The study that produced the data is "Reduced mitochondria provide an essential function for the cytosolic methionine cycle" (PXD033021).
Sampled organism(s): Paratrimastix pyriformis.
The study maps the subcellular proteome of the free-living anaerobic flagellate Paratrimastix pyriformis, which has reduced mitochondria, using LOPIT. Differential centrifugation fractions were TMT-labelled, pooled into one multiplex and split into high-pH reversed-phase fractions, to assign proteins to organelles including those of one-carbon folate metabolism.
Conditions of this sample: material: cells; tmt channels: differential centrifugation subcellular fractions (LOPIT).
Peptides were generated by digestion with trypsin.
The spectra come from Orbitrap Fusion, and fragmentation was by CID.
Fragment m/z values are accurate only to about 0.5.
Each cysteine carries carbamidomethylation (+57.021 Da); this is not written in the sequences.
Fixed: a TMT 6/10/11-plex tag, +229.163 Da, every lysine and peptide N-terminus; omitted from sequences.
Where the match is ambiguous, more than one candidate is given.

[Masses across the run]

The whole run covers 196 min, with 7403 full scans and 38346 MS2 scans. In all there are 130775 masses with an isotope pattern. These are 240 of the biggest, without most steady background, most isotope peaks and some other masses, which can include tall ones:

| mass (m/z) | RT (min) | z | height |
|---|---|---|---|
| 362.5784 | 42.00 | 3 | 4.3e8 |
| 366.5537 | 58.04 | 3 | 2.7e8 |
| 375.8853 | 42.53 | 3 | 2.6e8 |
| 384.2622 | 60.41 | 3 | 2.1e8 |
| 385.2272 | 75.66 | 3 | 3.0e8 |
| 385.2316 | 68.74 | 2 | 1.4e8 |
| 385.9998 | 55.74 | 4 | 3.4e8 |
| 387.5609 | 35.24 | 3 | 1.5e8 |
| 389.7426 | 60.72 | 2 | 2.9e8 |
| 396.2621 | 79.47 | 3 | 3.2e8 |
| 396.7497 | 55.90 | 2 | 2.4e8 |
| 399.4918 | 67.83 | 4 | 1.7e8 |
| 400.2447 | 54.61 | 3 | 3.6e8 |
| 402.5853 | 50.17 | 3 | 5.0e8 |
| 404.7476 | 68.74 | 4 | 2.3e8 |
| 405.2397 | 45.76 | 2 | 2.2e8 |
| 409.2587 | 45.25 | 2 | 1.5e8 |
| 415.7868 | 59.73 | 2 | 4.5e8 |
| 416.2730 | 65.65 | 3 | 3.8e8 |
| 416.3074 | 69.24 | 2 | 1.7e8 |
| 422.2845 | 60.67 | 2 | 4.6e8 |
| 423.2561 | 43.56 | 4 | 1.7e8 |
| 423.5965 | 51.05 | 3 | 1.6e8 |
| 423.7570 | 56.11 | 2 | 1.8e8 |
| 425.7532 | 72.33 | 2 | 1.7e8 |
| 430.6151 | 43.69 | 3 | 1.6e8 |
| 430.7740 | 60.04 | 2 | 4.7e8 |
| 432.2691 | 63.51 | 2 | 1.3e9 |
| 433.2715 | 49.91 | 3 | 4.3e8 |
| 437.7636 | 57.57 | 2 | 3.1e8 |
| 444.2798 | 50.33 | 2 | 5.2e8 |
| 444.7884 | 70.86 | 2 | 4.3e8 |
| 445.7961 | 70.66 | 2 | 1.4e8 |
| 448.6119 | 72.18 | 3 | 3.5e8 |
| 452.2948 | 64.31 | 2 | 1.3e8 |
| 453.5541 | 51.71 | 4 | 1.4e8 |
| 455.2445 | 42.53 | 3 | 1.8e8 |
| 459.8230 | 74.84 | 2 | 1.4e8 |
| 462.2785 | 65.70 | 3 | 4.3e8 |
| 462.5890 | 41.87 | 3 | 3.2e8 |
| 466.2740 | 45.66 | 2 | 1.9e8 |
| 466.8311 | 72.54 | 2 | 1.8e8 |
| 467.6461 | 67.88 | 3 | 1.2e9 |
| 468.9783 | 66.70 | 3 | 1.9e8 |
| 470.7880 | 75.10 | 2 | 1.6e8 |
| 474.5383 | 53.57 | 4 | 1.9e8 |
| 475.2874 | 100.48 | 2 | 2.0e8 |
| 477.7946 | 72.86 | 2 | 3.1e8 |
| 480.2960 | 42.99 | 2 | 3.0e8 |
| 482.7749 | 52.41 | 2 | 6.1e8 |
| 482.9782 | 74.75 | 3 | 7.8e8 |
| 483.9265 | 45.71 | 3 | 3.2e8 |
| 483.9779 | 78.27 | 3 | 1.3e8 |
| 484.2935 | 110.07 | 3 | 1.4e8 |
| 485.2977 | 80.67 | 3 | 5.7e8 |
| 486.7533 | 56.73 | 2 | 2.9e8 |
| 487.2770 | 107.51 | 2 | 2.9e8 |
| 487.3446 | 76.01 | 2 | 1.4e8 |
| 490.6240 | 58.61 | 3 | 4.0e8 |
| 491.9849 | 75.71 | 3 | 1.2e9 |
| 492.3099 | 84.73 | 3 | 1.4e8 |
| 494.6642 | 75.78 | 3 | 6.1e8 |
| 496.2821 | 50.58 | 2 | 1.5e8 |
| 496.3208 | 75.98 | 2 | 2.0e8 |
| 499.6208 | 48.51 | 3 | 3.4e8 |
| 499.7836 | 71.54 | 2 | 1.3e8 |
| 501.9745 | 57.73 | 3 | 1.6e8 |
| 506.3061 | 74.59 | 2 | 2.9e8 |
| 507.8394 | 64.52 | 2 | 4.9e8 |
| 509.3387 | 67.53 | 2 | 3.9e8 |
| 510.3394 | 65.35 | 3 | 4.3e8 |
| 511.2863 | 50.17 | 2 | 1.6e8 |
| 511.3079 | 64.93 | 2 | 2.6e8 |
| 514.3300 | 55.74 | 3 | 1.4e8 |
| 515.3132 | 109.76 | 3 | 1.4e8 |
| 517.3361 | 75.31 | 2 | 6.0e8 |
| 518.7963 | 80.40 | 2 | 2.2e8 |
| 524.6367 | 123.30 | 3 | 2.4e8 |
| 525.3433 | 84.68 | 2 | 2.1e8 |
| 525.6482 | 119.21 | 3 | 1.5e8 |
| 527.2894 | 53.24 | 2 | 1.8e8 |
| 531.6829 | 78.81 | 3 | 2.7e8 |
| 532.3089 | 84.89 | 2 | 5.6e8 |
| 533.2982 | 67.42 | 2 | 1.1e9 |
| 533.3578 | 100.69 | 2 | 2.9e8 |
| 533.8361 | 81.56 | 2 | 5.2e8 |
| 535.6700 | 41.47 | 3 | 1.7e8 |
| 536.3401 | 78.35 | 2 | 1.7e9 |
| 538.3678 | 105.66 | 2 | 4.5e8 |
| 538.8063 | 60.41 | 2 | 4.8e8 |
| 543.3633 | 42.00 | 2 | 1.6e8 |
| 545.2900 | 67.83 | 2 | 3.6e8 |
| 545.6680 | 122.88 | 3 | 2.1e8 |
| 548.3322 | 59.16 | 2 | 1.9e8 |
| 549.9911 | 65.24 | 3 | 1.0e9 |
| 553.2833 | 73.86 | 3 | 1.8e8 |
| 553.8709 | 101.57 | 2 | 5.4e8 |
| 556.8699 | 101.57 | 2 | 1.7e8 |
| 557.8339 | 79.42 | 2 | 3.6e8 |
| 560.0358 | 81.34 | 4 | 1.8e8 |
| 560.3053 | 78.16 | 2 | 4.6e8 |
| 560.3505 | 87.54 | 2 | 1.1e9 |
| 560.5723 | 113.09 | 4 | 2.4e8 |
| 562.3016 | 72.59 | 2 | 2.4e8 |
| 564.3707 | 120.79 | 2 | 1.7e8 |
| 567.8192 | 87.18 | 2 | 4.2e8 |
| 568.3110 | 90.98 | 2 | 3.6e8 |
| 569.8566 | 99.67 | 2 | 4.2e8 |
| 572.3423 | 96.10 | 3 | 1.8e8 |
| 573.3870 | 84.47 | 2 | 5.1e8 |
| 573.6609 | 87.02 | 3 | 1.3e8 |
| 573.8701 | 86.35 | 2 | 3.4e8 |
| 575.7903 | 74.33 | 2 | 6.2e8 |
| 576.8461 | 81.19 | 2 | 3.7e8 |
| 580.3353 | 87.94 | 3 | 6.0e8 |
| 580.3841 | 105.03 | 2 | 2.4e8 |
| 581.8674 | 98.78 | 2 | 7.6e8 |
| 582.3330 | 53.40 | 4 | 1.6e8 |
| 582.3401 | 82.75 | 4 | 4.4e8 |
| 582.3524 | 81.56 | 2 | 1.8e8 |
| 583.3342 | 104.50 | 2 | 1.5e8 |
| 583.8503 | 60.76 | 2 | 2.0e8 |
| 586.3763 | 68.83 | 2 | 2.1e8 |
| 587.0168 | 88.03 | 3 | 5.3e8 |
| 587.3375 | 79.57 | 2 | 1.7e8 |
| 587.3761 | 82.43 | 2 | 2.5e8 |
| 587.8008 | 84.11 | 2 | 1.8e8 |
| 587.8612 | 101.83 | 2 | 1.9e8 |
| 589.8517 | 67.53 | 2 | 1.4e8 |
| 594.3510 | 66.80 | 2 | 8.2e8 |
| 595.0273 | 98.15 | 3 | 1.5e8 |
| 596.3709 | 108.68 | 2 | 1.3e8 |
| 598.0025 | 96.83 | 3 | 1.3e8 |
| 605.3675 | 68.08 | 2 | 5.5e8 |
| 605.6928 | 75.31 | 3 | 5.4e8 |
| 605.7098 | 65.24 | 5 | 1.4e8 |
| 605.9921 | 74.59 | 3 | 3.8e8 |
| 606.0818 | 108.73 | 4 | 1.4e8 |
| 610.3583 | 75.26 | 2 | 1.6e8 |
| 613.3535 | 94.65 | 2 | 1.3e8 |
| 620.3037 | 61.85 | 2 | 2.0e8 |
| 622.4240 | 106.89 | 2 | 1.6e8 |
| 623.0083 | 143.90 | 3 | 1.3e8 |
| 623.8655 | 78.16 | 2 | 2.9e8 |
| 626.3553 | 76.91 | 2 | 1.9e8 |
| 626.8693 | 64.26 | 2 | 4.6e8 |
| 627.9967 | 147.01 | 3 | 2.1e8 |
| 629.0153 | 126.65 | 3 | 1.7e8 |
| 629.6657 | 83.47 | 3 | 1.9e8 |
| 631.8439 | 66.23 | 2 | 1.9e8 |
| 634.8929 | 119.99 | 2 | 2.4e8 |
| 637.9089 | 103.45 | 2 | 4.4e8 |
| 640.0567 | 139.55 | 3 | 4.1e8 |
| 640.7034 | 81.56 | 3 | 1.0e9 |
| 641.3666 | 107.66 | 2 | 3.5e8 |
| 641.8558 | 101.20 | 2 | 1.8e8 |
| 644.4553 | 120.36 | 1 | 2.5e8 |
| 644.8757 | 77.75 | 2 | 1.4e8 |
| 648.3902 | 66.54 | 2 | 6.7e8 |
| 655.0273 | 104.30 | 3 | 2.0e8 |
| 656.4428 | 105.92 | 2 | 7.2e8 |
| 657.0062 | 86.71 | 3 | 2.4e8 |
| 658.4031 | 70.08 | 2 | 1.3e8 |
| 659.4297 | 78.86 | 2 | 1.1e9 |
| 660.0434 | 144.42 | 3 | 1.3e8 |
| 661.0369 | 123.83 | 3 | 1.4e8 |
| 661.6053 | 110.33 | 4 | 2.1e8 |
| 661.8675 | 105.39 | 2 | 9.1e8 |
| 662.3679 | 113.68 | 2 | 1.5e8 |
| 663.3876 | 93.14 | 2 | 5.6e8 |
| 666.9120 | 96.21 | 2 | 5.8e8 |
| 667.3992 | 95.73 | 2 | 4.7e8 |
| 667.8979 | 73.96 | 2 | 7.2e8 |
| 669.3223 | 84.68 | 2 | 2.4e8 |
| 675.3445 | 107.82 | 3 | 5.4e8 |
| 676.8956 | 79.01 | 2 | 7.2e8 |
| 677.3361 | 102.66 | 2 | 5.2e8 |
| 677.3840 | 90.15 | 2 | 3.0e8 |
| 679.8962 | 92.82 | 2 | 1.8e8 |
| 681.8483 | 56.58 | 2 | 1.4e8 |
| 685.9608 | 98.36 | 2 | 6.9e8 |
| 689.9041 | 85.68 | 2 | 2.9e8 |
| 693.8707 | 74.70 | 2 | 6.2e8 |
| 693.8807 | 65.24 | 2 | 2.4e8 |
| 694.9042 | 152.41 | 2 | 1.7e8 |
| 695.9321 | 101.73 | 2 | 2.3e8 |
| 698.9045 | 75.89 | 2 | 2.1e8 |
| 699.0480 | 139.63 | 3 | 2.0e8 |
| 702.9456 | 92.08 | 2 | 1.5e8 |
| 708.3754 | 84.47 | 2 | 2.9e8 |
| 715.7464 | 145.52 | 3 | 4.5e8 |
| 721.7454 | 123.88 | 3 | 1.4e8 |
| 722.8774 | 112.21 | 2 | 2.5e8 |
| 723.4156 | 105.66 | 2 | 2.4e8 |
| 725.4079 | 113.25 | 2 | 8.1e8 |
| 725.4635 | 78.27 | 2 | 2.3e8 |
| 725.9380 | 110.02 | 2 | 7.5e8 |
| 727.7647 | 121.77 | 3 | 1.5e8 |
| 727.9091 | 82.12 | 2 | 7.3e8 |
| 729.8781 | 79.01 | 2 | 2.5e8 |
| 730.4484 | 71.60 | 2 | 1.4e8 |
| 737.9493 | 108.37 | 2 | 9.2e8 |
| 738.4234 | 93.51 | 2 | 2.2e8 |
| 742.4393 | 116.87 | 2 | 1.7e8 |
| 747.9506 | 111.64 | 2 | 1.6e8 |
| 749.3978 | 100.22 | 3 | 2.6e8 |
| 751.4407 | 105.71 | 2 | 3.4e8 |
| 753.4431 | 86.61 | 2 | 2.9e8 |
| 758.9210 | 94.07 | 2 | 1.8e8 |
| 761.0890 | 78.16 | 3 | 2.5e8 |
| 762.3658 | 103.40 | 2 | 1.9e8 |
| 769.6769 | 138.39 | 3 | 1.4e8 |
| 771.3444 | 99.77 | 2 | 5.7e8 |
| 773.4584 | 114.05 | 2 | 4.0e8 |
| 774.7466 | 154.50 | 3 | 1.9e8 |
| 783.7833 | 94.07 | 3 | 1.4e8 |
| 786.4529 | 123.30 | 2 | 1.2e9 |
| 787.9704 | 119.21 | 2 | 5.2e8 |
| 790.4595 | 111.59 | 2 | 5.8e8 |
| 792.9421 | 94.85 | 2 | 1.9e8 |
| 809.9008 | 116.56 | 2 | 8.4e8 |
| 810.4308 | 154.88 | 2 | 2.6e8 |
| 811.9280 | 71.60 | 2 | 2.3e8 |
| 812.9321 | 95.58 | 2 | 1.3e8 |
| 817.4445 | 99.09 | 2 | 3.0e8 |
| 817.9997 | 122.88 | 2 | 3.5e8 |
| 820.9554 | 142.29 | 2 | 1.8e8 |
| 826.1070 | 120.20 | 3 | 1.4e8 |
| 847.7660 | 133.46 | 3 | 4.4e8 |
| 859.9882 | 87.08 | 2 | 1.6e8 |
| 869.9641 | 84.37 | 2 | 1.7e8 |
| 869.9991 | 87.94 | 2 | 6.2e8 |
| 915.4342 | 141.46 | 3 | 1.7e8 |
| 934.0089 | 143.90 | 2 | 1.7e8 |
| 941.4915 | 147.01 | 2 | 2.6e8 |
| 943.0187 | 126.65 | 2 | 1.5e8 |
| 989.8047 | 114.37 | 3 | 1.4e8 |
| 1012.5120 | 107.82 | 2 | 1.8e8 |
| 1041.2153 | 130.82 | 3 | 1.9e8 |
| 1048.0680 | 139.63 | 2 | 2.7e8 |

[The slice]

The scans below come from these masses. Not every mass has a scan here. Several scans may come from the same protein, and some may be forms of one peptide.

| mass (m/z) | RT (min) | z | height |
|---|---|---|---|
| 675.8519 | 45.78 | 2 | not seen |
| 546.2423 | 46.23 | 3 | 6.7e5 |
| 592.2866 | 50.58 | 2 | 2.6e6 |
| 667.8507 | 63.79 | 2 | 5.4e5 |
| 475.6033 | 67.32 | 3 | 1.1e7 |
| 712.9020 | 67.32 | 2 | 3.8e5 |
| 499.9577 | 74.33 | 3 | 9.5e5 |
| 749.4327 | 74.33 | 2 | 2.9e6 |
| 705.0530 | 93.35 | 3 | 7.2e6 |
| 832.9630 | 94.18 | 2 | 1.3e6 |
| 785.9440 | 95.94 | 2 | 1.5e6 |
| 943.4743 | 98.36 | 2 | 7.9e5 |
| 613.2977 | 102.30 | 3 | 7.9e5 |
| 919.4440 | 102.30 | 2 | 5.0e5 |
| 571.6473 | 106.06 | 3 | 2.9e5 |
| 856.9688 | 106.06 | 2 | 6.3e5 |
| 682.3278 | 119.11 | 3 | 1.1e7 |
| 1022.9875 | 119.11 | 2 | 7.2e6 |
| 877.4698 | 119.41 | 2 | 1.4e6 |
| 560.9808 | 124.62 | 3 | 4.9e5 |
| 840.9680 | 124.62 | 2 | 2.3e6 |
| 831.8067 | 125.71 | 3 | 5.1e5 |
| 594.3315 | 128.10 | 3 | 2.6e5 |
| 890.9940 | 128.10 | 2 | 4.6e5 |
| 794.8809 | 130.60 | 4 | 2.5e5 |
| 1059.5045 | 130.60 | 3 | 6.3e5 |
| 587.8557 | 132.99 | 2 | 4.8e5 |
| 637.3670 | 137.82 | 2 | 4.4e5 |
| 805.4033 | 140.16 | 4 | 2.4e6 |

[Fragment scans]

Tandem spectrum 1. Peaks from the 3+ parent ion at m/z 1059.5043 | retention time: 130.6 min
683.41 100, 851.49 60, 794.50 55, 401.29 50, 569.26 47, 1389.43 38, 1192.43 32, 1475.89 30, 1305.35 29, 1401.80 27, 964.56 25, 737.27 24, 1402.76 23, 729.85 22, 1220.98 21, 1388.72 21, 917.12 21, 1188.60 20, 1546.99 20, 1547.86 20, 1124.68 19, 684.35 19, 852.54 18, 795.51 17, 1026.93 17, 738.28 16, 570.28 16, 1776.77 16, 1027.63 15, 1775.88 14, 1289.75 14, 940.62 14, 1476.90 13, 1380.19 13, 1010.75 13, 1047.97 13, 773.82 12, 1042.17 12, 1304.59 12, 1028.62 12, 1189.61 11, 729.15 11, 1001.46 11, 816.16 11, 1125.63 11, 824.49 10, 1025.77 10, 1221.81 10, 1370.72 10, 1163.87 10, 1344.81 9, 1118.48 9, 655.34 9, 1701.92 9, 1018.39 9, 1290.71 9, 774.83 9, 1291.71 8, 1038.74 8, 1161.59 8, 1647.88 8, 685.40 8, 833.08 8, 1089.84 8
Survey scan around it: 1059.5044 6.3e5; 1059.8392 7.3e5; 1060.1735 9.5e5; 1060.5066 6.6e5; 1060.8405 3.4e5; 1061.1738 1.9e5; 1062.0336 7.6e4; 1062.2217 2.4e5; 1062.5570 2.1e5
What each peak is:
- 401.29: y3
- 569.26: y5
- 737.27: y7
- 794.50: y8
- 851.49: y9
- 964.56: y10
- 1124.68: y11
- 1344.81: y13
- 1401.80: y14
- 816.16: y16++
- 1701.92: y17
- 683.41: b4
- 1025.77: b8
- 1188.60: b9
- 1289.75: b10
- 1475.89: b11
- 1546.99: b12
- 1647.88: b13
- 1775.88: b14
- 917.12: b15++
- 1026.93: b17++
- 1163.87: b19++
- 1192.43: b20++
- 1220.98: b21++
- 1304.59: b23++
- 1388.72: b25++
- 1161.59: y22-H2O++
- 570.28: y5 isotope
- 684.35: b4 isotope
- 795.51: y8 isotope
- 852.54: y9 isotope
- 1125.63: y11 isotope
- 1189.61: b9 isotope
- 1290.71: b10 isotope
- 1402.76: y14 isotope
- 1476.90: b11 isotope
- 1547.86: b12 isotope
- 1776.77: b14 isotope
Likeliest peptide: PCPVPGGMYTWATQGGYCLGGPAPAPER
Chance of being right: 0.99
From: Vacuolar membrane protease (PAPYR_1051, A0ABQ8UTE9)

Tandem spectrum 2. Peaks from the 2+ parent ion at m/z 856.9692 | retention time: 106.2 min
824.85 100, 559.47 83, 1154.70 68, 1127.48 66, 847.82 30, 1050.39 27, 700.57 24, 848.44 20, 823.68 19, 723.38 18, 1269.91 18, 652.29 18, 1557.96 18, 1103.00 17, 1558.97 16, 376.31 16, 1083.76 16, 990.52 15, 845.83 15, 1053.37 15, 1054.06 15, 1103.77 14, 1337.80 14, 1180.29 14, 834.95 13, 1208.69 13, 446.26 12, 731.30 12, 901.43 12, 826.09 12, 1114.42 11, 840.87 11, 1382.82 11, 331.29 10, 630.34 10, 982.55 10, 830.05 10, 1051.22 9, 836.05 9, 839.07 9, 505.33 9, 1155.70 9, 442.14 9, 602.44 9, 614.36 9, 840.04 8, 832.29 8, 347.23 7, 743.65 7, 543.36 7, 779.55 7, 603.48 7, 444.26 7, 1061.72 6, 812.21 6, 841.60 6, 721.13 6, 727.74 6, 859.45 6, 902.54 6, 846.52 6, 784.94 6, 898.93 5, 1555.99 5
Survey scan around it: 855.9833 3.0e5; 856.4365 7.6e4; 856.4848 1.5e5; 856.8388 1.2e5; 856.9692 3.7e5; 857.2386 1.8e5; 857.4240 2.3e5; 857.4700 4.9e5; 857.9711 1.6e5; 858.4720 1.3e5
What each peak is:
- 376.31: y1
- 505.33: y2
- 652.29: y3
- 723.38: y4
- 982.55: y6
- 1083.76: y7
- 1154.70: y8
- 1269.91: y9
- 1382.82: y10
- 331.29: b1
- 444.26: b2
- 559.47: b3
- 630.34: b4
- 731.30: b5
- 859.45: b6
- 990.52: b7
- 1061.72: b8
- 1208.69: b9
- 1337.80: b10
- 841.60: b6-H2O
- 602.44: a4
- 847.82: prec-H2O++
- 1155.70: y8 isotope
Likeliest peptide: TLDATQMAFEK
Chance of being right: 0.99
From: Uncharacterized protein (PAPYR_10203, A0ABQ8U6J1)

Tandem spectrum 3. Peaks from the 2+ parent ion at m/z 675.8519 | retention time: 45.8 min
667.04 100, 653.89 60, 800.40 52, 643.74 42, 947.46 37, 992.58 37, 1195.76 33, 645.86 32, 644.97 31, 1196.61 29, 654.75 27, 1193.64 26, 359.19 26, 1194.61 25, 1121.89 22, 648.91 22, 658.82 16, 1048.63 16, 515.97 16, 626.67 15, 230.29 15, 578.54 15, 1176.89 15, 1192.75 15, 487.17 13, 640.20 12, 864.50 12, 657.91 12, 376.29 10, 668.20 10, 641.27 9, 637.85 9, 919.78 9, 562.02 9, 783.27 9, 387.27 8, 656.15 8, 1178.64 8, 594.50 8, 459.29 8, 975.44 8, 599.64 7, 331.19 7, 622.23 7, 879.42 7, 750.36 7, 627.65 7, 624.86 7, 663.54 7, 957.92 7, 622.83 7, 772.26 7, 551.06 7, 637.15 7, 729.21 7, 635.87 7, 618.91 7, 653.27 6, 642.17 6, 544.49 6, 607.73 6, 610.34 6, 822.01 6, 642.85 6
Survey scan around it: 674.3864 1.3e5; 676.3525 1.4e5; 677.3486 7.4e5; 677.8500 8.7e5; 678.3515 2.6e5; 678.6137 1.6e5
What each peak is:
- 622.23: y5
- 864.50: y8
- 992.58: y9
- 359.19: b1
- 487.17: b2
- 544.49: b3
- 800.40: b6
- 947.46: b7
- 1048.63: b8
- 387.27: y3-NH3
- 975.44: y9-NH3
- 640.20: b4-H2O
- 331.19: a1
- 459.29: a2
- 667.04: prec-H2O++
Likeliest peptide: EQGNAAFTQR
Chance of being right: 0.99
From: Stress-induced-phosphoprotein 1 (PAPYR_2912, A0ABQ8UND4)

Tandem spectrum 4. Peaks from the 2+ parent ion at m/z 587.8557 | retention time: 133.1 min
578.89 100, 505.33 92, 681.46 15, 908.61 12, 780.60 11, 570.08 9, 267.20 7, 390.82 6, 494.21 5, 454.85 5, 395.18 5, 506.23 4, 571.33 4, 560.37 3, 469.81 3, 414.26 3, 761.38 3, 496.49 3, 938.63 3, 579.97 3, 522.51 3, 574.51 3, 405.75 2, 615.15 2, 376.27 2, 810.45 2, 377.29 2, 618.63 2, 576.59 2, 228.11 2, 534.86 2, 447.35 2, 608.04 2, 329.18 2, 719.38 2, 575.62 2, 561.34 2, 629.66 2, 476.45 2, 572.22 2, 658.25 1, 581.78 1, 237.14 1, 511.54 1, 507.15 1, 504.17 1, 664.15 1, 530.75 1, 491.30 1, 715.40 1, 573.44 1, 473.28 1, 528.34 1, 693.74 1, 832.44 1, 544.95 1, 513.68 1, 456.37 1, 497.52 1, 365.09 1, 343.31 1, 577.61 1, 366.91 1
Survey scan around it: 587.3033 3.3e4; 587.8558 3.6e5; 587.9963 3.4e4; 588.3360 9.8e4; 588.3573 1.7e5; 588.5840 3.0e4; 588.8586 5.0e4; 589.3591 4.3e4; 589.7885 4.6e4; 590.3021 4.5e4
What each peak is:
- 267.20: y2
- 395.18: y3
- 494.21: y4
- 761.38: y7
- 414.26: b2
- 681.46: b5
- 780.60: b6
- 908.61: b7
- 578.89: prec-H2O++
Likeliest peptide: LAPAVVQTF
Chance of being right: 0.99
From: Vacuolar membrane protease (PAPYR_1051, A0ABQ8UTE9)

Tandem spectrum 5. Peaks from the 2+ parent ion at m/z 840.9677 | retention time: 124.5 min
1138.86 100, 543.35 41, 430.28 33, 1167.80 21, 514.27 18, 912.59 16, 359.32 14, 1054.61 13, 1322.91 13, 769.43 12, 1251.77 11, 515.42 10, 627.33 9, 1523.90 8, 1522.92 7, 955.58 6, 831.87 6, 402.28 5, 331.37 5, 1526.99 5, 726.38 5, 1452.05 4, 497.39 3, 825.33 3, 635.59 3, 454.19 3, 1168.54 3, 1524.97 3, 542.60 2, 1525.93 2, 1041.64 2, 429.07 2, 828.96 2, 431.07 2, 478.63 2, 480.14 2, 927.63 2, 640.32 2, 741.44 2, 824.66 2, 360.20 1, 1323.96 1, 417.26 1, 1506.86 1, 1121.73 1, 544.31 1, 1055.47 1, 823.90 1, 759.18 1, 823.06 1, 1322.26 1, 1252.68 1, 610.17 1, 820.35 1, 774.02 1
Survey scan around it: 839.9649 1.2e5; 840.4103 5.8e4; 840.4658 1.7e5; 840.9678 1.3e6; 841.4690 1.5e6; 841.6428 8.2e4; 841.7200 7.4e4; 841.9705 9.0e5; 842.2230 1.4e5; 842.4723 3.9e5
What each peak is:
- 417.26: y5
- 514.27: y6
- 627.33: y7
- 726.38: y8
- 912.59: y9
- 1041.64: y10
- 1138.86: y11
- 1251.77: y12
- 1322.91: y13
- 359.32: b1
- 430.28: b2
- 543.35: b3
- 769.43: b5
- 955.58: b6
- 1054.61: b7
- 1167.80: b8
- 1506.86: b13
- 497.39: y6-NH3
- 331.37: a1
- 402.28: a2
- 831.87: prec-H2O++
- 544.31: b3 isotope
- 1055.47: b7 isotope
- 1252.68: y12 isotope
- 1323.96: y13 isotope
Likeliest peptide: EALPEWVLPGGAGR
Chance of being right: 0.99
From: Vacuolar membrane protease (PAPYR_1051, A0ABQ8UTE9)

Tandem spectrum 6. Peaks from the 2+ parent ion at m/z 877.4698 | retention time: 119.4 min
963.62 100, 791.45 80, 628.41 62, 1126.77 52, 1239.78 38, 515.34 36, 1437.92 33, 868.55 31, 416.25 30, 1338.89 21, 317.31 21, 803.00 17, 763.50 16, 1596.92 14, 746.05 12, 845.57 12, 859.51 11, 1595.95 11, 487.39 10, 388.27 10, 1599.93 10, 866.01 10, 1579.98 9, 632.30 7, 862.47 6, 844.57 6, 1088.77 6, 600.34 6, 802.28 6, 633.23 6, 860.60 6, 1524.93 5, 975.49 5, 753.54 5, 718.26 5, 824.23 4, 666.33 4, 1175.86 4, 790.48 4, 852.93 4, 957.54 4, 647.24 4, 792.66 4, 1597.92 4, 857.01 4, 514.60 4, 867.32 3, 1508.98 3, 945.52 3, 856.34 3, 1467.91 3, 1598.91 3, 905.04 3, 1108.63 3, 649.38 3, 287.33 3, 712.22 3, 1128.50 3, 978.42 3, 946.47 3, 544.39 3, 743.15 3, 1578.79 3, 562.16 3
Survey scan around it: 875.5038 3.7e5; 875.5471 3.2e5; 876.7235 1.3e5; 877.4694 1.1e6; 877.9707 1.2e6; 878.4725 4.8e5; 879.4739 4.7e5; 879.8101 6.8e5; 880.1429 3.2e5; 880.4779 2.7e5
What each peak is:
- 317.31: y3
- 666.33: y6
- 963.62: y9
- 1126.77: y10
- 1239.78: y11
- 1338.89: y12
- 1467.91: y13
- 287.33: b1
- 416.25: b2
- 515.34: b3
- 628.41: b4
- 791.45: b5
- 975.49: b7
- 1088.77: b8
- 1175.86: b9
- 1437.92: b11
- 1508.98: b12
- 1579.98: b13
- 649.38: y6-NH3
- 945.52: y9-H2O
- 1108.63: y10-H2O
- 957.54: b7-H2O
- 388.27: a2
- 487.39: a3
- 763.50: a5
- 868.55: prec-H2O++
Likeliest peptide: GEVLYPSLSFDAAR
Chance of being right: 0.99
From: ATP-binding cassette sub-family D member 3 (PAPYR_2517, A0ABQ8UTL4)

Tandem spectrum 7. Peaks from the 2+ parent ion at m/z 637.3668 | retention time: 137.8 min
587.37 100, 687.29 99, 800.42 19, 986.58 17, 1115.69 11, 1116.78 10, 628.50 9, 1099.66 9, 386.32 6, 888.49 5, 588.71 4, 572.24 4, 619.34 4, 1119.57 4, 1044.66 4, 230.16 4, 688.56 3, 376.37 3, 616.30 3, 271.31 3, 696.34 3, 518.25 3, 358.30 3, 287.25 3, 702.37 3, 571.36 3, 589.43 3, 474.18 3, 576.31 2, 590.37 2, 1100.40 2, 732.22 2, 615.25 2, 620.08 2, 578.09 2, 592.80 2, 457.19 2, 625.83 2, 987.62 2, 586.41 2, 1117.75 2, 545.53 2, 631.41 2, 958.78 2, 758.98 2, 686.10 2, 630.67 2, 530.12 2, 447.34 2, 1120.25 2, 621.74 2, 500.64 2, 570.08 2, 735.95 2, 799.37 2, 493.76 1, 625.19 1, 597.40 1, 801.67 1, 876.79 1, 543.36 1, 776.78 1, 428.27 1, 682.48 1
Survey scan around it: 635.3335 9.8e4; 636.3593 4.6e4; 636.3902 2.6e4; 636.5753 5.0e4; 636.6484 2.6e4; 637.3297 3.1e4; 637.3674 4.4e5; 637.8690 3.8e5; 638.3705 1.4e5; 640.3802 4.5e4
What each peak is:
- 474.18: y3
- 587.37: y4
- 702.37: y5
- 888.49: y6
- 287.25: b1
- 386.32: b2
- 572.24: b3
- 687.29: b4
- 800.42: b5
- 986.58: b6
- 1099.66: b7
- 457.19: y3-NH3
- 358.30: a2
- 628.50: prec-H2O++
Likeliest peptide: GVWDLWIR
Chance of being right: 0.99
From: Vacuolar membrane protease (PAPYR_1051, A0ABQ8UTE9)

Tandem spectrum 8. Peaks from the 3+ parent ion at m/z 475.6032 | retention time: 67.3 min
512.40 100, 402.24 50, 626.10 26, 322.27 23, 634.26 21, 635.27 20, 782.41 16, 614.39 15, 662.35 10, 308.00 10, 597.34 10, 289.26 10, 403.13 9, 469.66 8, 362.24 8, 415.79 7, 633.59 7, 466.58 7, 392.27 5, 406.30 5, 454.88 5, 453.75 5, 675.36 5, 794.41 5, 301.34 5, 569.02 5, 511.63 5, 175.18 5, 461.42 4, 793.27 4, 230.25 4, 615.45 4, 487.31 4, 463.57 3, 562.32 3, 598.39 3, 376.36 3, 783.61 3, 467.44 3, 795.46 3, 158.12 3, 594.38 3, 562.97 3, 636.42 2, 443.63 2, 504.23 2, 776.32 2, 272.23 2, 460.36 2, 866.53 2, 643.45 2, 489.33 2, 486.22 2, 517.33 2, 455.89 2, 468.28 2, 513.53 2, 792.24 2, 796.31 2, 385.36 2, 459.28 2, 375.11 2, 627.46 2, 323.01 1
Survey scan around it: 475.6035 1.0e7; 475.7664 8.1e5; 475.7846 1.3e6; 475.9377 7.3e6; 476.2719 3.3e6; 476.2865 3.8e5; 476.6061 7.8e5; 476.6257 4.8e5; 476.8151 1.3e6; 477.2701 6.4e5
What each peak is:
- 175.18: y1
- 289.26: y3
- 402.24: y4
- 517.33: y5
- 614.39: y6
- 308.00: y6++
- 782.41: y8
- 562.97: y10++
- 301.34: b1
- 487.31: b2
- 322.27: b3++
- 406.30: b5++
- 454.88: b6++
- 512.40: b7++
- 569.02: b8++
- 626.10: b10++
- 158.12: y1-NH3
- 272.23: y3-NH3
- 597.34: b9++ or y6-NH3
- 403.13: y4 isotope
Likeliest peptide: AWRPAPDLGGR
Chance of being right: 0.99
From: Vacuolar membrane protease (PAPYR_1051, A0ABQ8UTE9)

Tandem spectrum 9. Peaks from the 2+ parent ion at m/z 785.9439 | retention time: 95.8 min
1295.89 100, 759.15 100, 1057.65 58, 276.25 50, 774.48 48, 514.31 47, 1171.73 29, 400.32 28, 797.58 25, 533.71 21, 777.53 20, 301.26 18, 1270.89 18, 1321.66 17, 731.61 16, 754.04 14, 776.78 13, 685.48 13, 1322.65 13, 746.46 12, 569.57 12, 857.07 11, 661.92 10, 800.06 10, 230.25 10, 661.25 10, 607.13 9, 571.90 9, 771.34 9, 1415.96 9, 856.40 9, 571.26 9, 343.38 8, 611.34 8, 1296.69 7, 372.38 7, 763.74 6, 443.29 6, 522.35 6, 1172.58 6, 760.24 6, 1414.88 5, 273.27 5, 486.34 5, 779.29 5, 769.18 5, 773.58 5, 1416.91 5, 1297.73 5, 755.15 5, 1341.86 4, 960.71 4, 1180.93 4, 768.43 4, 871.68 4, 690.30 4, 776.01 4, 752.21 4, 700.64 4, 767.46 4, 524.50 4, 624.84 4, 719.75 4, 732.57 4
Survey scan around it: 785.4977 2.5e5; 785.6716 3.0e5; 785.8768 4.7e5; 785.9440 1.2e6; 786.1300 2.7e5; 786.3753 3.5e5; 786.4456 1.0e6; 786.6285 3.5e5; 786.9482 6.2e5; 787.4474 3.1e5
What each peak is:
- 276.25: y2
- 797.58: y7
- 960.71: y8
- 1057.65: y9
- 1171.73: y10
- 1270.89: y11
- 301.26: b1
- 400.32: b2
- 514.31: b3
- 611.34: b4
- 774.48: b5
- 871.68: b6
- 1295.89: b10
- 273.27: a1
- 372.38: a2
- 486.34: a3
- 746.46: a5
- 776.78: prec-H2O++
- 1172.58: y10 isotope
- 1296.69: b10 isotope
Likeliest peptide: AVNPYPPLVDTR
Chance of being right: 0.99
From: Methionine aminopeptidase 2 (PAPYR_4890, A0ABQ8UIP8)

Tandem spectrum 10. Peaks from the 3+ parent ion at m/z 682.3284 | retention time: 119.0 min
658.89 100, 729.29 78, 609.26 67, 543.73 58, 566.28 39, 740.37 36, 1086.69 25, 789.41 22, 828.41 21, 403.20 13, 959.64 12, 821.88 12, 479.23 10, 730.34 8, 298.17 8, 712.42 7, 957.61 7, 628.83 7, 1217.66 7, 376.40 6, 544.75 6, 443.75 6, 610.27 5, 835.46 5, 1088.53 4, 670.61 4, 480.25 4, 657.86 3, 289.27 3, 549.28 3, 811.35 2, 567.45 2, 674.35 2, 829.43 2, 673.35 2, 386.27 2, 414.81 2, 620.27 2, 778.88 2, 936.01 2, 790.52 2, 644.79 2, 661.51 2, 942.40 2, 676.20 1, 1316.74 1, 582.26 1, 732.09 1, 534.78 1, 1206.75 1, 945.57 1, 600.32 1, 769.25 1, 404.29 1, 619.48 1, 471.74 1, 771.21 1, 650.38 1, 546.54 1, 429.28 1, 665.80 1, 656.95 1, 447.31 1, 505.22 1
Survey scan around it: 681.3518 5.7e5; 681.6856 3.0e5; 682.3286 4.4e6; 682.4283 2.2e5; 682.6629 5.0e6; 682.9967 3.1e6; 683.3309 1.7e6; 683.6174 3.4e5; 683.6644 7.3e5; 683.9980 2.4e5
What each peak is:
- 289.27: y2
- 403.20: y3
- 566.28: y4
- 729.29: y5
- 828.41: y6
- 414.81: y6++
- 959.64: y7
- 1088.53: y8
- 628.83: y10++
- 674.35: b4
- 789.41: b5
- 443.75: b6++
- 957.61: b7
- 479.23: b7++
- 1086.69: b8
- 543.73: b8++
- 1217.66: b9
- 609.26: b9++
- 658.89: b10++
- 740.37: b11++
- 821.88: b12++
- 549.28: y4-NH3
- 712.42: y5-NH3
- 811.35: y6-NH3
- 404.29: y3 isotope
- 567.45: y4 isotope
- 730.34: y5 isotope
- 790.52: b5 isotope
- 829.43: y6 isotope
Likeliest peptide: AIEMDPAEMVYYNNR
Chance of being right: 0.99
From: Stress-induced-phosphoprotein 1 (PAPYR_2912, A0ABQ8UND4)

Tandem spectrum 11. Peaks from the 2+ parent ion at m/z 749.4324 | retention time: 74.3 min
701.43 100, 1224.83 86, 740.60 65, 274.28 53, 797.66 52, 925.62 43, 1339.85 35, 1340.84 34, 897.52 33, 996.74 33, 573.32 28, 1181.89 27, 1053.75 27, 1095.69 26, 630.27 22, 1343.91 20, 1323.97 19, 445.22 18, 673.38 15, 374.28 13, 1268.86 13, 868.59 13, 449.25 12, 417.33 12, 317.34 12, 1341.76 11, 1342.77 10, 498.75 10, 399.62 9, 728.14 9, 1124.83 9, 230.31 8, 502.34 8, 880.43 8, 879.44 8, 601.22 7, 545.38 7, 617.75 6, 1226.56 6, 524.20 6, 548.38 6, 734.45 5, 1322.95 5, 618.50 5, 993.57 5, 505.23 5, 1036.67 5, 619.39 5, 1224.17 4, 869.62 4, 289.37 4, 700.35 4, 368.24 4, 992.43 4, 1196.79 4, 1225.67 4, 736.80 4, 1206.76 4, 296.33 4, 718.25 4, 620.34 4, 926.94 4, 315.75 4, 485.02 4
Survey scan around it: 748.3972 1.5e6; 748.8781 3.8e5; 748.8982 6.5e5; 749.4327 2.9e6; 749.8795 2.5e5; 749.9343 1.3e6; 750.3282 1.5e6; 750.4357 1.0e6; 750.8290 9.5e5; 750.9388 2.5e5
What each peak is:
- 274.28: y2
- 502.34: y4
- 700.35: y6
- 797.66: y7
- 399.62: y7++
- 868.59: y8
- 925.62: y9
- 1053.75: y10
- 1124.83: y11
- 1181.89: y12
- 317.34: b1
- 374.28: b2
- 445.22: b3
- 573.32: b4
- 630.27: b5
- 701.43: b6
- 897.52: b8
- 996.74: b9
- 1095.69: b10
- 1224.83: b11
- 1323.97: b12
- 1036.67: y10-NH3
- 879.44: b8-H2O
- 880.43: b8-NH3
- 1206.76: b11-H2O
- 289.37: a1
- 417.33: a3
- 545.38: a4
- 673.38: a6
- 1196.79: a11
- 740.60: prec-H2O++
- 1225.67: b11 isotope
Likeliest peptide: SGAQGAPVVVEVR
Chance of being right: 0.99
From: Vacuolar membrane protease (PAPYR_1051, A0ABQ8UTE9)

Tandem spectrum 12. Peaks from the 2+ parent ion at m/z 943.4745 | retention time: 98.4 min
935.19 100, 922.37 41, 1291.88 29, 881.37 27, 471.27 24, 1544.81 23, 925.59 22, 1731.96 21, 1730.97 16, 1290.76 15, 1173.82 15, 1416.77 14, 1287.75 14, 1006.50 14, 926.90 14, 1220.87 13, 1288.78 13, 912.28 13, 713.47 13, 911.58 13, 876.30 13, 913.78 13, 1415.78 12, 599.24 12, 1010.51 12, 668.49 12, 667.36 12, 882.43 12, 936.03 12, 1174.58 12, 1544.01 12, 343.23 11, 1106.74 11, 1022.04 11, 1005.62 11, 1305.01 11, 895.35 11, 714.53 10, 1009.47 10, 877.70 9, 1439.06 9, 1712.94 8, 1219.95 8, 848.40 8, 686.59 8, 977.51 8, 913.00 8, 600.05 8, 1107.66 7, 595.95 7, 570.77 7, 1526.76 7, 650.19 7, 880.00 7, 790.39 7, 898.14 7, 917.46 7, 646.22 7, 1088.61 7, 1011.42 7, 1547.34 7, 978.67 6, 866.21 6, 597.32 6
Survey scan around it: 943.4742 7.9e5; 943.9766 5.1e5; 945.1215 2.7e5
What each peak is:
- 667.36: y5
- 881.37: y7
- 1010.51: y8
- 1173.82: y9
- 1287.75: y10
- 1415.78: y11
- 343.23: b1
- 471.27: b2
- 599.24: b3
- 713.47: b4
- 876.30: b5
- 1005.62: b6
- 1106.74: b7
- 1290.76: b9
- 650.19: y5-NH3
- 1526.76: y12-NH3
- 1088.61: b7-H2O
- 848.40: a5
- 977.51: a6
- 882.43: y7 isotope
- 1011.42: y8 isotope
- 1107.66: b7 isotope
- 1288.78: y10 isotope
Likeliest peptide: IQQNYETLAFCNR
Chance of being right: 0.99
From: Methionine aminopeptidase 2 (PAPYR_4890, A0ABQ8UIP8)

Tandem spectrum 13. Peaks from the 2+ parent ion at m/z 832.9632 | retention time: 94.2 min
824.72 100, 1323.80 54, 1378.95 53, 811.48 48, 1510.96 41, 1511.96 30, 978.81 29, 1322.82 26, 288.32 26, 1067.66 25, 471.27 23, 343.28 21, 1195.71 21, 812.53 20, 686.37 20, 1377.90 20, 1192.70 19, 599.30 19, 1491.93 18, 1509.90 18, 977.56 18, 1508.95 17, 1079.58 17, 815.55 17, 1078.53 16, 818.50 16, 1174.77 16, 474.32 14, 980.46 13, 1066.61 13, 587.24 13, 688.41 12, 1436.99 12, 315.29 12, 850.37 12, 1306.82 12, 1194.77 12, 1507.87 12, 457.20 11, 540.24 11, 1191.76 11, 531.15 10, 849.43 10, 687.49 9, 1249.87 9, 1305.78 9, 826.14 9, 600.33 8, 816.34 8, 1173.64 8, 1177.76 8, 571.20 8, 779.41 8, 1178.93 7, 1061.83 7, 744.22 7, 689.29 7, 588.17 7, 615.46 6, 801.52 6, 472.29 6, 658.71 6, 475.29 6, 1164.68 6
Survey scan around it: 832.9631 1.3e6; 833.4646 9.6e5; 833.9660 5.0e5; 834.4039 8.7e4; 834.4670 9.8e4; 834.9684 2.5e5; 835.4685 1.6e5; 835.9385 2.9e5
What each peak is:
- 288.32: y2
- 474.32: y4
- 587.24: y5
- 688.41: y6
- 1066.61: y9
- 1194.77: y10
- 1322.82: y11
- 343.28: b1
- 471.27: b2
- 599.30: b3
- 686.37: b4
- 849.43: b5
- 977.56: b6
- 1078.53: b7
- 1191.76: b8
- 1377.90: b10
- 457.20: y4-NH3
- 1177.76: y10-NH3
- 1173.64: b8-H2O
- 1174.77: b8-NH3
- 315.29: a1
- 571.20: a3
- 472.29: b2 isotope
- 475.29: y4 isotope
- 600.33: b3 isotope
- 687.49: b4 isotope
- 689.29: y6 isotope
Likeliest peptide: LQQSYQTIGELR
Chance of being right: 0.99
From: Uncharacterized protein (PAPYR_10203, A0ABQ8U6J1)

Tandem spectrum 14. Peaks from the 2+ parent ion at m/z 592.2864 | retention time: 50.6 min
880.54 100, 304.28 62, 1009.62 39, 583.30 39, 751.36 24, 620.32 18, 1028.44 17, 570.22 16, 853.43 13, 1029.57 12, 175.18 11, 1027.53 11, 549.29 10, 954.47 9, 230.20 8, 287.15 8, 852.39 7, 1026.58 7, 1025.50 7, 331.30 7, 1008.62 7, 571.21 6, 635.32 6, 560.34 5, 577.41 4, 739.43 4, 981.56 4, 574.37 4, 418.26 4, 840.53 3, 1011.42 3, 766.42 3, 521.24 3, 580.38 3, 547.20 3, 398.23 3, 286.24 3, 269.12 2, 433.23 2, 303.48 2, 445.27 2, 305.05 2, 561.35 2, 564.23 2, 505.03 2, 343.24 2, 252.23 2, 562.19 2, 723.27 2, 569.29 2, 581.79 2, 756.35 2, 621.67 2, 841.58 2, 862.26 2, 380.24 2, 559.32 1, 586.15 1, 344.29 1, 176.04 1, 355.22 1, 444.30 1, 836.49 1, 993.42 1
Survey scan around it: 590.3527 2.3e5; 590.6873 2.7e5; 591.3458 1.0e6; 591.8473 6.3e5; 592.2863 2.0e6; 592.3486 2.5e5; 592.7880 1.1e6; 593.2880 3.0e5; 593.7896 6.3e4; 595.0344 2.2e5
What each peak is:
- 175.18: y1
- 304.28: y2
- 433.23: y3
- 564.23: y4
- 635.32: y5
- 766.42: y6
- 853.43: y7
- 331.30: b1
- 418.26: b2
- 549.29: b3
- 620.32: b4
- 751.36: b5
- 880.54: b6
- 1009.62: b7
- 286.24: y2-H2O
- 287.15: y2-NH3
- 547.20: y4-NH3
- 303.48: a1
- 521.24: a3
- 981.56: a7
- 583.30: prec-H2O++
Likeliest peptide: TSMAMEER
Chance of being right: 0.99
From: Stress-induced-phosphoprotein 1 (PAPYR_2912, A0ABQ8UND4)

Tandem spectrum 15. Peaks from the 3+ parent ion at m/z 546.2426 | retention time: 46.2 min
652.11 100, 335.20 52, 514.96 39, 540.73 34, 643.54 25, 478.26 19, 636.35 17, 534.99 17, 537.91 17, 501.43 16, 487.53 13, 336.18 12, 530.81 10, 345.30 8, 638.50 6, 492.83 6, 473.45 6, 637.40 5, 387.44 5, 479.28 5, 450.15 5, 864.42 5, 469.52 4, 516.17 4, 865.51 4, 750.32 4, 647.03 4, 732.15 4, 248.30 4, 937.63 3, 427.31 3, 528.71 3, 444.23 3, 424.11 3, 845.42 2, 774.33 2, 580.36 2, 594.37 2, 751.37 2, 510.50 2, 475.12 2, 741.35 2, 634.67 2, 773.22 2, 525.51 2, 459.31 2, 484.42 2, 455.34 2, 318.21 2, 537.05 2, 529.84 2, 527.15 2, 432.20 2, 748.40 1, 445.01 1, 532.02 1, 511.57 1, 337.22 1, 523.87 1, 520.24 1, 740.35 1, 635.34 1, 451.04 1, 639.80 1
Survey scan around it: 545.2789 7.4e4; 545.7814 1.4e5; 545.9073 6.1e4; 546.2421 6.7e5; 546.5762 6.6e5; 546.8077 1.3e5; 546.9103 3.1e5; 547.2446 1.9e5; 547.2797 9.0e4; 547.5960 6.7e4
What each peak is:
- 335.20: y2
- 450.15: y3
- 387.44: y5++
- 444.23: y6++
- 647.03: y9++
- 345.30: b1
- 750.32: b4
- 864.42: b5
- 594.37: b7++
- 652.11: b8++
- 501.43: y7++ or b6++
- 636.35: y4 or b3
- 451.04: y3 isotope
- 751.37: b4 isotope
Likeliest peptide: DQYNNHWDCR
Chance of being right: 0.99
From: Uncharacterized protein (PAPYR_7833, A0ABQ8UBZ2)

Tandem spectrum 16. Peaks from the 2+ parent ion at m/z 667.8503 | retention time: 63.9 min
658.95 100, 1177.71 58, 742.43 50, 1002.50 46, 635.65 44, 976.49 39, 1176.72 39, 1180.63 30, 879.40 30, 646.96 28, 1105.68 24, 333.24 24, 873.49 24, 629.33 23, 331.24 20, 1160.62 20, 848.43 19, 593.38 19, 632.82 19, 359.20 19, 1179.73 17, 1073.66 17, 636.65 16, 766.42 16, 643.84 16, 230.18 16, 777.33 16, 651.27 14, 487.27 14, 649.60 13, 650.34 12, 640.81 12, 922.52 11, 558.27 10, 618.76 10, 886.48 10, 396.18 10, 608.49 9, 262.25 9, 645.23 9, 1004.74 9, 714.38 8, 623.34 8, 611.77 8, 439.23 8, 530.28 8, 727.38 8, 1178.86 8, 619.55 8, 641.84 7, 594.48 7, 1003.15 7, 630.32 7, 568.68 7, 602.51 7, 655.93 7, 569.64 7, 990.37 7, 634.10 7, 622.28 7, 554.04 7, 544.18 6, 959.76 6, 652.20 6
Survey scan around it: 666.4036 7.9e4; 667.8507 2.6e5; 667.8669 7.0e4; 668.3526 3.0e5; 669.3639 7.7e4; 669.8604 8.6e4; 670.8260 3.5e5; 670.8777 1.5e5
What each peak is:
- 262.25: y2
- 333.24: y3
- 593.38: y5
- 777.33: y7
- 848.43: y8
- 976.49: y9
- 359.20: b1
- 487.27: b2
- 558.27: b3
- 629.33: b4
- 742.43: b5
- 873.49: b6
- 1002.50: b7
- 1073.66: b8
- 1160.62: b9
- 331.24: a1
- 530.28: a3
- 658.95: prec-H2O++
- 594.48: y5 isotope
- 630.32: b4 isotope
Likeliest peptide: EQAALMEASR
Chance of being right: 0.99
From: ATP-binding cassette sub-family D member 3 (PAPYR_2517, A0ABQ8UTL4)

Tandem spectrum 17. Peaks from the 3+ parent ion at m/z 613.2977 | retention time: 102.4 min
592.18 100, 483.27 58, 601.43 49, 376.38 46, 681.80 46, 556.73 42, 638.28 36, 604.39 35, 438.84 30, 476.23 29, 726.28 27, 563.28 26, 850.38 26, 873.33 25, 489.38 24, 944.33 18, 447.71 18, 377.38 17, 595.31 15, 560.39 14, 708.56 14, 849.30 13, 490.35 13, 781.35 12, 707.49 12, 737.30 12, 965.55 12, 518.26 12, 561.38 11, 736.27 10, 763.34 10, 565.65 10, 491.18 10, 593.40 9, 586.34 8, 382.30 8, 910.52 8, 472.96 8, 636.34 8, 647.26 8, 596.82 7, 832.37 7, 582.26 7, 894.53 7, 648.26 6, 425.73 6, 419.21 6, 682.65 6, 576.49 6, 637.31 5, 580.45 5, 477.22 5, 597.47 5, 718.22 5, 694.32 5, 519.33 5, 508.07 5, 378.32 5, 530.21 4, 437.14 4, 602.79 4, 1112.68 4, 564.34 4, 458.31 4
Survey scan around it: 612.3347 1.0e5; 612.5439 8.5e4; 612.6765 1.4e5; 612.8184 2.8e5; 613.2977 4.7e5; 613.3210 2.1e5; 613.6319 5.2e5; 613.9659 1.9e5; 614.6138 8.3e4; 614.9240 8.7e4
What each peak is:
- 419.21: y3
- 563.28: y5
- 726.28: y6
- 873.33: y7
- 437.14: y7++
- 944.33: y8
- 694.32: b4
- 781.35: b5
- 894.53: b6
- 965.55: b7
- 483.27: b7++
- 1112.68: b8
- 556.73: b8++
- 638.28: b9++
- 681.80: b10++
- 832.37: b13++
- 763.34: b5-H2O
- 476.23: y4 or b2-H2O
- 564.34: y5 isotope
Likeliest peptide: TYAESIAFYSGEDR
Chance of being right: 0.99
From: ATP-binding cassette sub-family D member 3 (PAPYR_2517, A0ABQ8UTL4)

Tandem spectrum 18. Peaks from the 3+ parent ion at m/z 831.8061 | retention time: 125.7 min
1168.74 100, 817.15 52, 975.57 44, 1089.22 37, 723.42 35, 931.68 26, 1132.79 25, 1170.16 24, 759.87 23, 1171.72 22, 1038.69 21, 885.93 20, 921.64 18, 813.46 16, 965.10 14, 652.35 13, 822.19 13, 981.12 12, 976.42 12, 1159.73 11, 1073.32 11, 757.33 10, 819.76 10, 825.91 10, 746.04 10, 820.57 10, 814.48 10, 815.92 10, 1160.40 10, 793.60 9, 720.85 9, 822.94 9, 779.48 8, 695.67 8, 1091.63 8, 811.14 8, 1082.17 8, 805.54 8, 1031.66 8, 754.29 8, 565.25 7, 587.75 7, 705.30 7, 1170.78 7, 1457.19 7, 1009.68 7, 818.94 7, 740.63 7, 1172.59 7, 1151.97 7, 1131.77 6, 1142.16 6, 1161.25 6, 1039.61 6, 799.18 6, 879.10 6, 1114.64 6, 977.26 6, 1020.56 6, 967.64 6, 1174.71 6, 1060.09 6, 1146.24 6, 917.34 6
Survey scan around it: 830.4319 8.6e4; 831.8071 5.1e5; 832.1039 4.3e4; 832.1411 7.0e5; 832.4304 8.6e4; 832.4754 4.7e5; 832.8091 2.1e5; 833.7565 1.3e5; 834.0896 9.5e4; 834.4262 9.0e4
What each peak is:
- 975.57: y9
- 885.93: y17++
- 921.64: y18++
- 965.10: y19++
- 1038.69: y20++
- 1089.22: y21++
- 565.25: b3
- 652.35: b4
- 723.42: b5
- 1020.56: b8
- 1091.63: b9
- 759.87: b13++
- 931.68: b16++
- 981.12: b17++
- 1031.66: b18++
- 1082.17: b19++
- 1160.40: b21++
- 1114.64: y10-NH3
- 705.30: b5-H2O
- 1174.71: b10-H2O
- 1073.32: b19-H2O++
- 825.91: prec-H2O+++
- 976.42: y9 isotope
Likeliest peptide: STFSAPSLATIGRPFVVTTVGR
Chance of being right: 0.99
From: Uncharacterized protein (PAPYR_7833, A0ABQ8UBZ2)

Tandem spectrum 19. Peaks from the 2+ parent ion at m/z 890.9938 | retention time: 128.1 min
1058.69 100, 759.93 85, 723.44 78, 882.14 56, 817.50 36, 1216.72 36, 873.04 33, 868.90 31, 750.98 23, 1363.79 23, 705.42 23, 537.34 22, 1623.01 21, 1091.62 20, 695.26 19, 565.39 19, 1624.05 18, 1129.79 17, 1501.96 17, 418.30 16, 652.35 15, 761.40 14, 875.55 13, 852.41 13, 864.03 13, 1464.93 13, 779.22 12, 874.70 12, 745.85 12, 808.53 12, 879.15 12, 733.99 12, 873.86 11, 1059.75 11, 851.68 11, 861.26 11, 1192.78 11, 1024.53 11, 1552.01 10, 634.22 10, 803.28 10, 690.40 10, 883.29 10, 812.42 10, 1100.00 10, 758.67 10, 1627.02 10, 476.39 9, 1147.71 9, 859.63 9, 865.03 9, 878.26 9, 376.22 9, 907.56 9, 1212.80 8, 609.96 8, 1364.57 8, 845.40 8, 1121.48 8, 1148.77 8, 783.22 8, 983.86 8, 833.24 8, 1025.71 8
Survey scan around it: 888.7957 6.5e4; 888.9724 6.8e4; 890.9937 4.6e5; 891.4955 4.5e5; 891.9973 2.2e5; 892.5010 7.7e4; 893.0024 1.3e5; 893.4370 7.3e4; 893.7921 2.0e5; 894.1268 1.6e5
Against scan 18, the neutral mass is about 712.42 Da lighter. Shared peaks include scan 18's b3, b4, b5, b9 and b13++.
What each peak is:
- 476.39: y4
- 690.40: y6
- 761.40: y7
- 874.70: y8
- 1058.69: y10
- 1129.79: y11
- 1216.72: y12
- 1363.79: y13
- 1464.93: y14
- 418.30: b2
- 565.39: b3
- 652.35: b4
- 723.44: b5
- 907.56: b7
- 1091.62: b9
- 1192.78: b10
- 759.93: b13++
- 808.53: b14++
- 705.42: b5-H2O
- 1501.96: b13-NH3
- 537.34: a3
- 882.14: prec-H2O++
- 1059.75: y10 isotope
Likeliest peptide: STFSAPSLATIGRPF
Chance of being right: 0.99
From: Uncharacterized protein (PAPYR_7833, A0ABQ8UBZ2)

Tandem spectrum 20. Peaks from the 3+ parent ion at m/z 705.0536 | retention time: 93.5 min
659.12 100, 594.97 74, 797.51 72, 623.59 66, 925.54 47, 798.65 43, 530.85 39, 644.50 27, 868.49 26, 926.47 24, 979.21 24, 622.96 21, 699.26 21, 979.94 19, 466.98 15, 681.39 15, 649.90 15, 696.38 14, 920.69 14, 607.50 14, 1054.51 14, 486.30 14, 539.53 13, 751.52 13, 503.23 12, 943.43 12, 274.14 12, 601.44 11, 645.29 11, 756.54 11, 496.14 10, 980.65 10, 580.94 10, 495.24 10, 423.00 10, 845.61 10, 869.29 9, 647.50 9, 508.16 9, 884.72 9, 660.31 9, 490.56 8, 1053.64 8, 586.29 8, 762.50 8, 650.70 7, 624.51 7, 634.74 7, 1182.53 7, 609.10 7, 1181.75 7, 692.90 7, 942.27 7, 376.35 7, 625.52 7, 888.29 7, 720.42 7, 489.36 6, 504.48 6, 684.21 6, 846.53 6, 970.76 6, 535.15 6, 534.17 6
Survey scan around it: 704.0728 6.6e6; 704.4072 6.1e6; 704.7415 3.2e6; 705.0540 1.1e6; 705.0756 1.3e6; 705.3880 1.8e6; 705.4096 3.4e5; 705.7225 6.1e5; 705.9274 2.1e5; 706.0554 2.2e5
Relative to scan 11, the neutral mass is about 615.29 Da heavier. The peaks in common include that scan's y2, y7, y8, y9, y10 and y12.
What each peak is:
- 274.14: y2
- 601.44: y5
- 797.51: y7
- 868.49: y8
- 925.54: y9
- 1053.64: y10
- 1181.75: y12
- 634.74: y13++
- 503.23: y15+++
- 508.16: b2
- 607.50: b3
- 845.61: b5
- 466.98: b6++
- 495.24: b7++
- 530.85: b8++
- 594.97: b9++
- 623.59: b10++
- 659.12: b11++
- 920.69: b16++
- 649.90: b11-H2O++
- 699.26: prec-H2O+++
- 798.65: y7 isotope
- 846.53: b5 isotope
- 926.47: y9 isotope
Likeliest peptide: FMVTHSGAQGAPVVVEVR
Chance of being right: 0.99
From: Vacuolar membrane protease (PAPYR_1051, A0ABQ8UTE9)

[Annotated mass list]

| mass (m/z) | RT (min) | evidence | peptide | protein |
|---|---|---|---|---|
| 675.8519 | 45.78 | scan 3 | EQGNAAFTQR | Stress-induced-phosphoprotein 1 (A0ABQ8UND4) |
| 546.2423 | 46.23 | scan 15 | DQYNNHWDCR | Uncharacterized protein (A0ABQ8UBZ2) |
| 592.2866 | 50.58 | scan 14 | TSMAMEER | Stress-induced-phosphoprotein 1 (A0ABQ8UND4) |
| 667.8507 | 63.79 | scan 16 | EQAALMEASR | ATP-binding cassette sub-family D member 3 (A0ABQ8UTL4) |
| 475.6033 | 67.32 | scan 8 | AWRPAPDLGGR | Vacuolar membrane protease (A0ABQ8UTE9) |
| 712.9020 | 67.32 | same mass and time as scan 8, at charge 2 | AWRPAPDLGGR | Vacuolar membrane protease (A0ABQ8UTE9) |
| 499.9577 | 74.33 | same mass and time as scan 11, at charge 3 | SGAQGAPVVVEVR | Vacuolar membrane protease (A0ABQ8UTE9) |
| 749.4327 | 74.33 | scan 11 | SGAQGAPVVVEVR | Vacuolar membrane protease (A0ABQ8UTE9) |
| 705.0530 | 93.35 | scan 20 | FMVTHSGAQGAPVVVEVR | Vacuolar membrane protease (A0ABQ8UTE9) |
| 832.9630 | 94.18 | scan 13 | LQQSYQTIGELR | Uncharacterized protein (A0ABQ8U6J1) |
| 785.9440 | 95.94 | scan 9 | AVNPYPPLVDTR | Methionine aminopeptidase 2 (A0ABQ8UIP8) |
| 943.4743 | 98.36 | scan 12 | IQQNYETLAFCNR | Methionine aminopeptidase 2 (A0ABQ8UIP8) |
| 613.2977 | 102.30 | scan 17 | TYAESIAFYSGEDR | ATP-binding cassette sub-family D member 3 (A0ABQ8UTL4) |
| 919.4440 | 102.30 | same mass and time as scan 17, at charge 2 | TYAESIAFYSGEDR | ATP-binding cassette sub-family D member 3 (A0ABQ8UTL4) |
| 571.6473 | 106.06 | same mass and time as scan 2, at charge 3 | TLDATQMAFEK | Uncharacterized protein (A0ABQ8U6J1) |
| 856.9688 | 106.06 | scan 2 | TLDATQMAFEK | Uncharacterized protein (A0ABQ8U6J1) |
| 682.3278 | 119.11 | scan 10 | AIEMDPAEMVYYNNR | Stress-induced-phosphoprotein 1 (A0ABQ8UND4) |
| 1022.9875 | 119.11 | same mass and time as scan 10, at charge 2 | AIEMDPAEMVYYNNR | Stress-induced-phosphoprotein 1 (A0ABQ8UND4) |
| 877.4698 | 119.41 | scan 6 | GEVLYPSLSFDAAR | ATP-binding cassette sub-family D member 3 (A0ABQ8UTL4) |
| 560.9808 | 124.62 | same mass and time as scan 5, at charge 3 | EALPEWVLPGGAGR | Vacuolar membrane protease (A0ABQ8UTE9) |
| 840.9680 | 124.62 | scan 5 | EALPEWVLPGGAGR | Vacuolar membrane protease (A0ABQ8UTE9) |
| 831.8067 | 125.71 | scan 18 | STFSAPSLATIGRPFVVTTVGR | Uncharacterized protein (A0ABQ8UBZ2) |
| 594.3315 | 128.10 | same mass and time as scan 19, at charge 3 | STFSAPSLATIGRPF | Uncharacterized protein (A0ABQ8UBZ2) |
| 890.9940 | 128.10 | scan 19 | STFSAPSLATIGRPF | Uncharacterized protein (A0ABQ8UBZ2) |
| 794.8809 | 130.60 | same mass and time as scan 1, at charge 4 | PCPVPGGMYTWATQGGYCLGGPAPAPER | Vacuolar membrane protease (A0ABQ8UTE9) |
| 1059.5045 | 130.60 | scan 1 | PCPVPGGMYTWATQGGYCLGGPAPAPER | Vacuolar membrane protease (A0ABQ8UTE9) |
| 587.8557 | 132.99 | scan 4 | LAPAVVQTF | Vacuolar membrane protease (A0ABQ8UTE9) |
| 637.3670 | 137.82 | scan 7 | GVWDLWIR | Vacuolar membrane protease (A0ABQ8UTE9) |
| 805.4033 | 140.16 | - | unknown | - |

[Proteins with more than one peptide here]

- Scans 1, 4, 5, 7, 8, 11 and 20: 7 peptides of Vacuolar membrane protease (PAPYR_1051, A0ABQ8UTE9). These scans cover residues 94-101, 644-652, 693-720, 776-804 and 831-844 of its 895 residues.
- Scans 2 and 13: 2 peptides of Uncharacterized protein (PAPYR_10203, A0ABQ8U6J1). These scans cover residues 798-809 and 958-968 of its 993 residues.
- Scans 3, 10 and 14: 3 peptides of Stress-induced-phosphoprotein 1 (PAPYR_2912, A0ABQ8UND4). These scans cover residues 130-137, 146-155 and 167-181 of its 261 residues.
- Scans 6, 16 and 17: 3 peptides of ATP-binding cassette sub-family D member 3 (PAPYR_2517, A0ABQ8UTL4). These scans cover residues 326-339, 477-490 and 755-764 of its 1030 residues.
- Scans 9 and 12: 2 peptides of Methionine aminopeptidase 2 (PAPYR_4890, A0ABQ8UIP8). These scans cover residues 404-416 and 438-449 of its 476 residues.
- Scans 15, 18 and 19: 3 peptides of Uncharacterized protein (PAPYR_7833, A0ABQ8UBZ2). These scans cover residues 360-391 of its 1561 residues.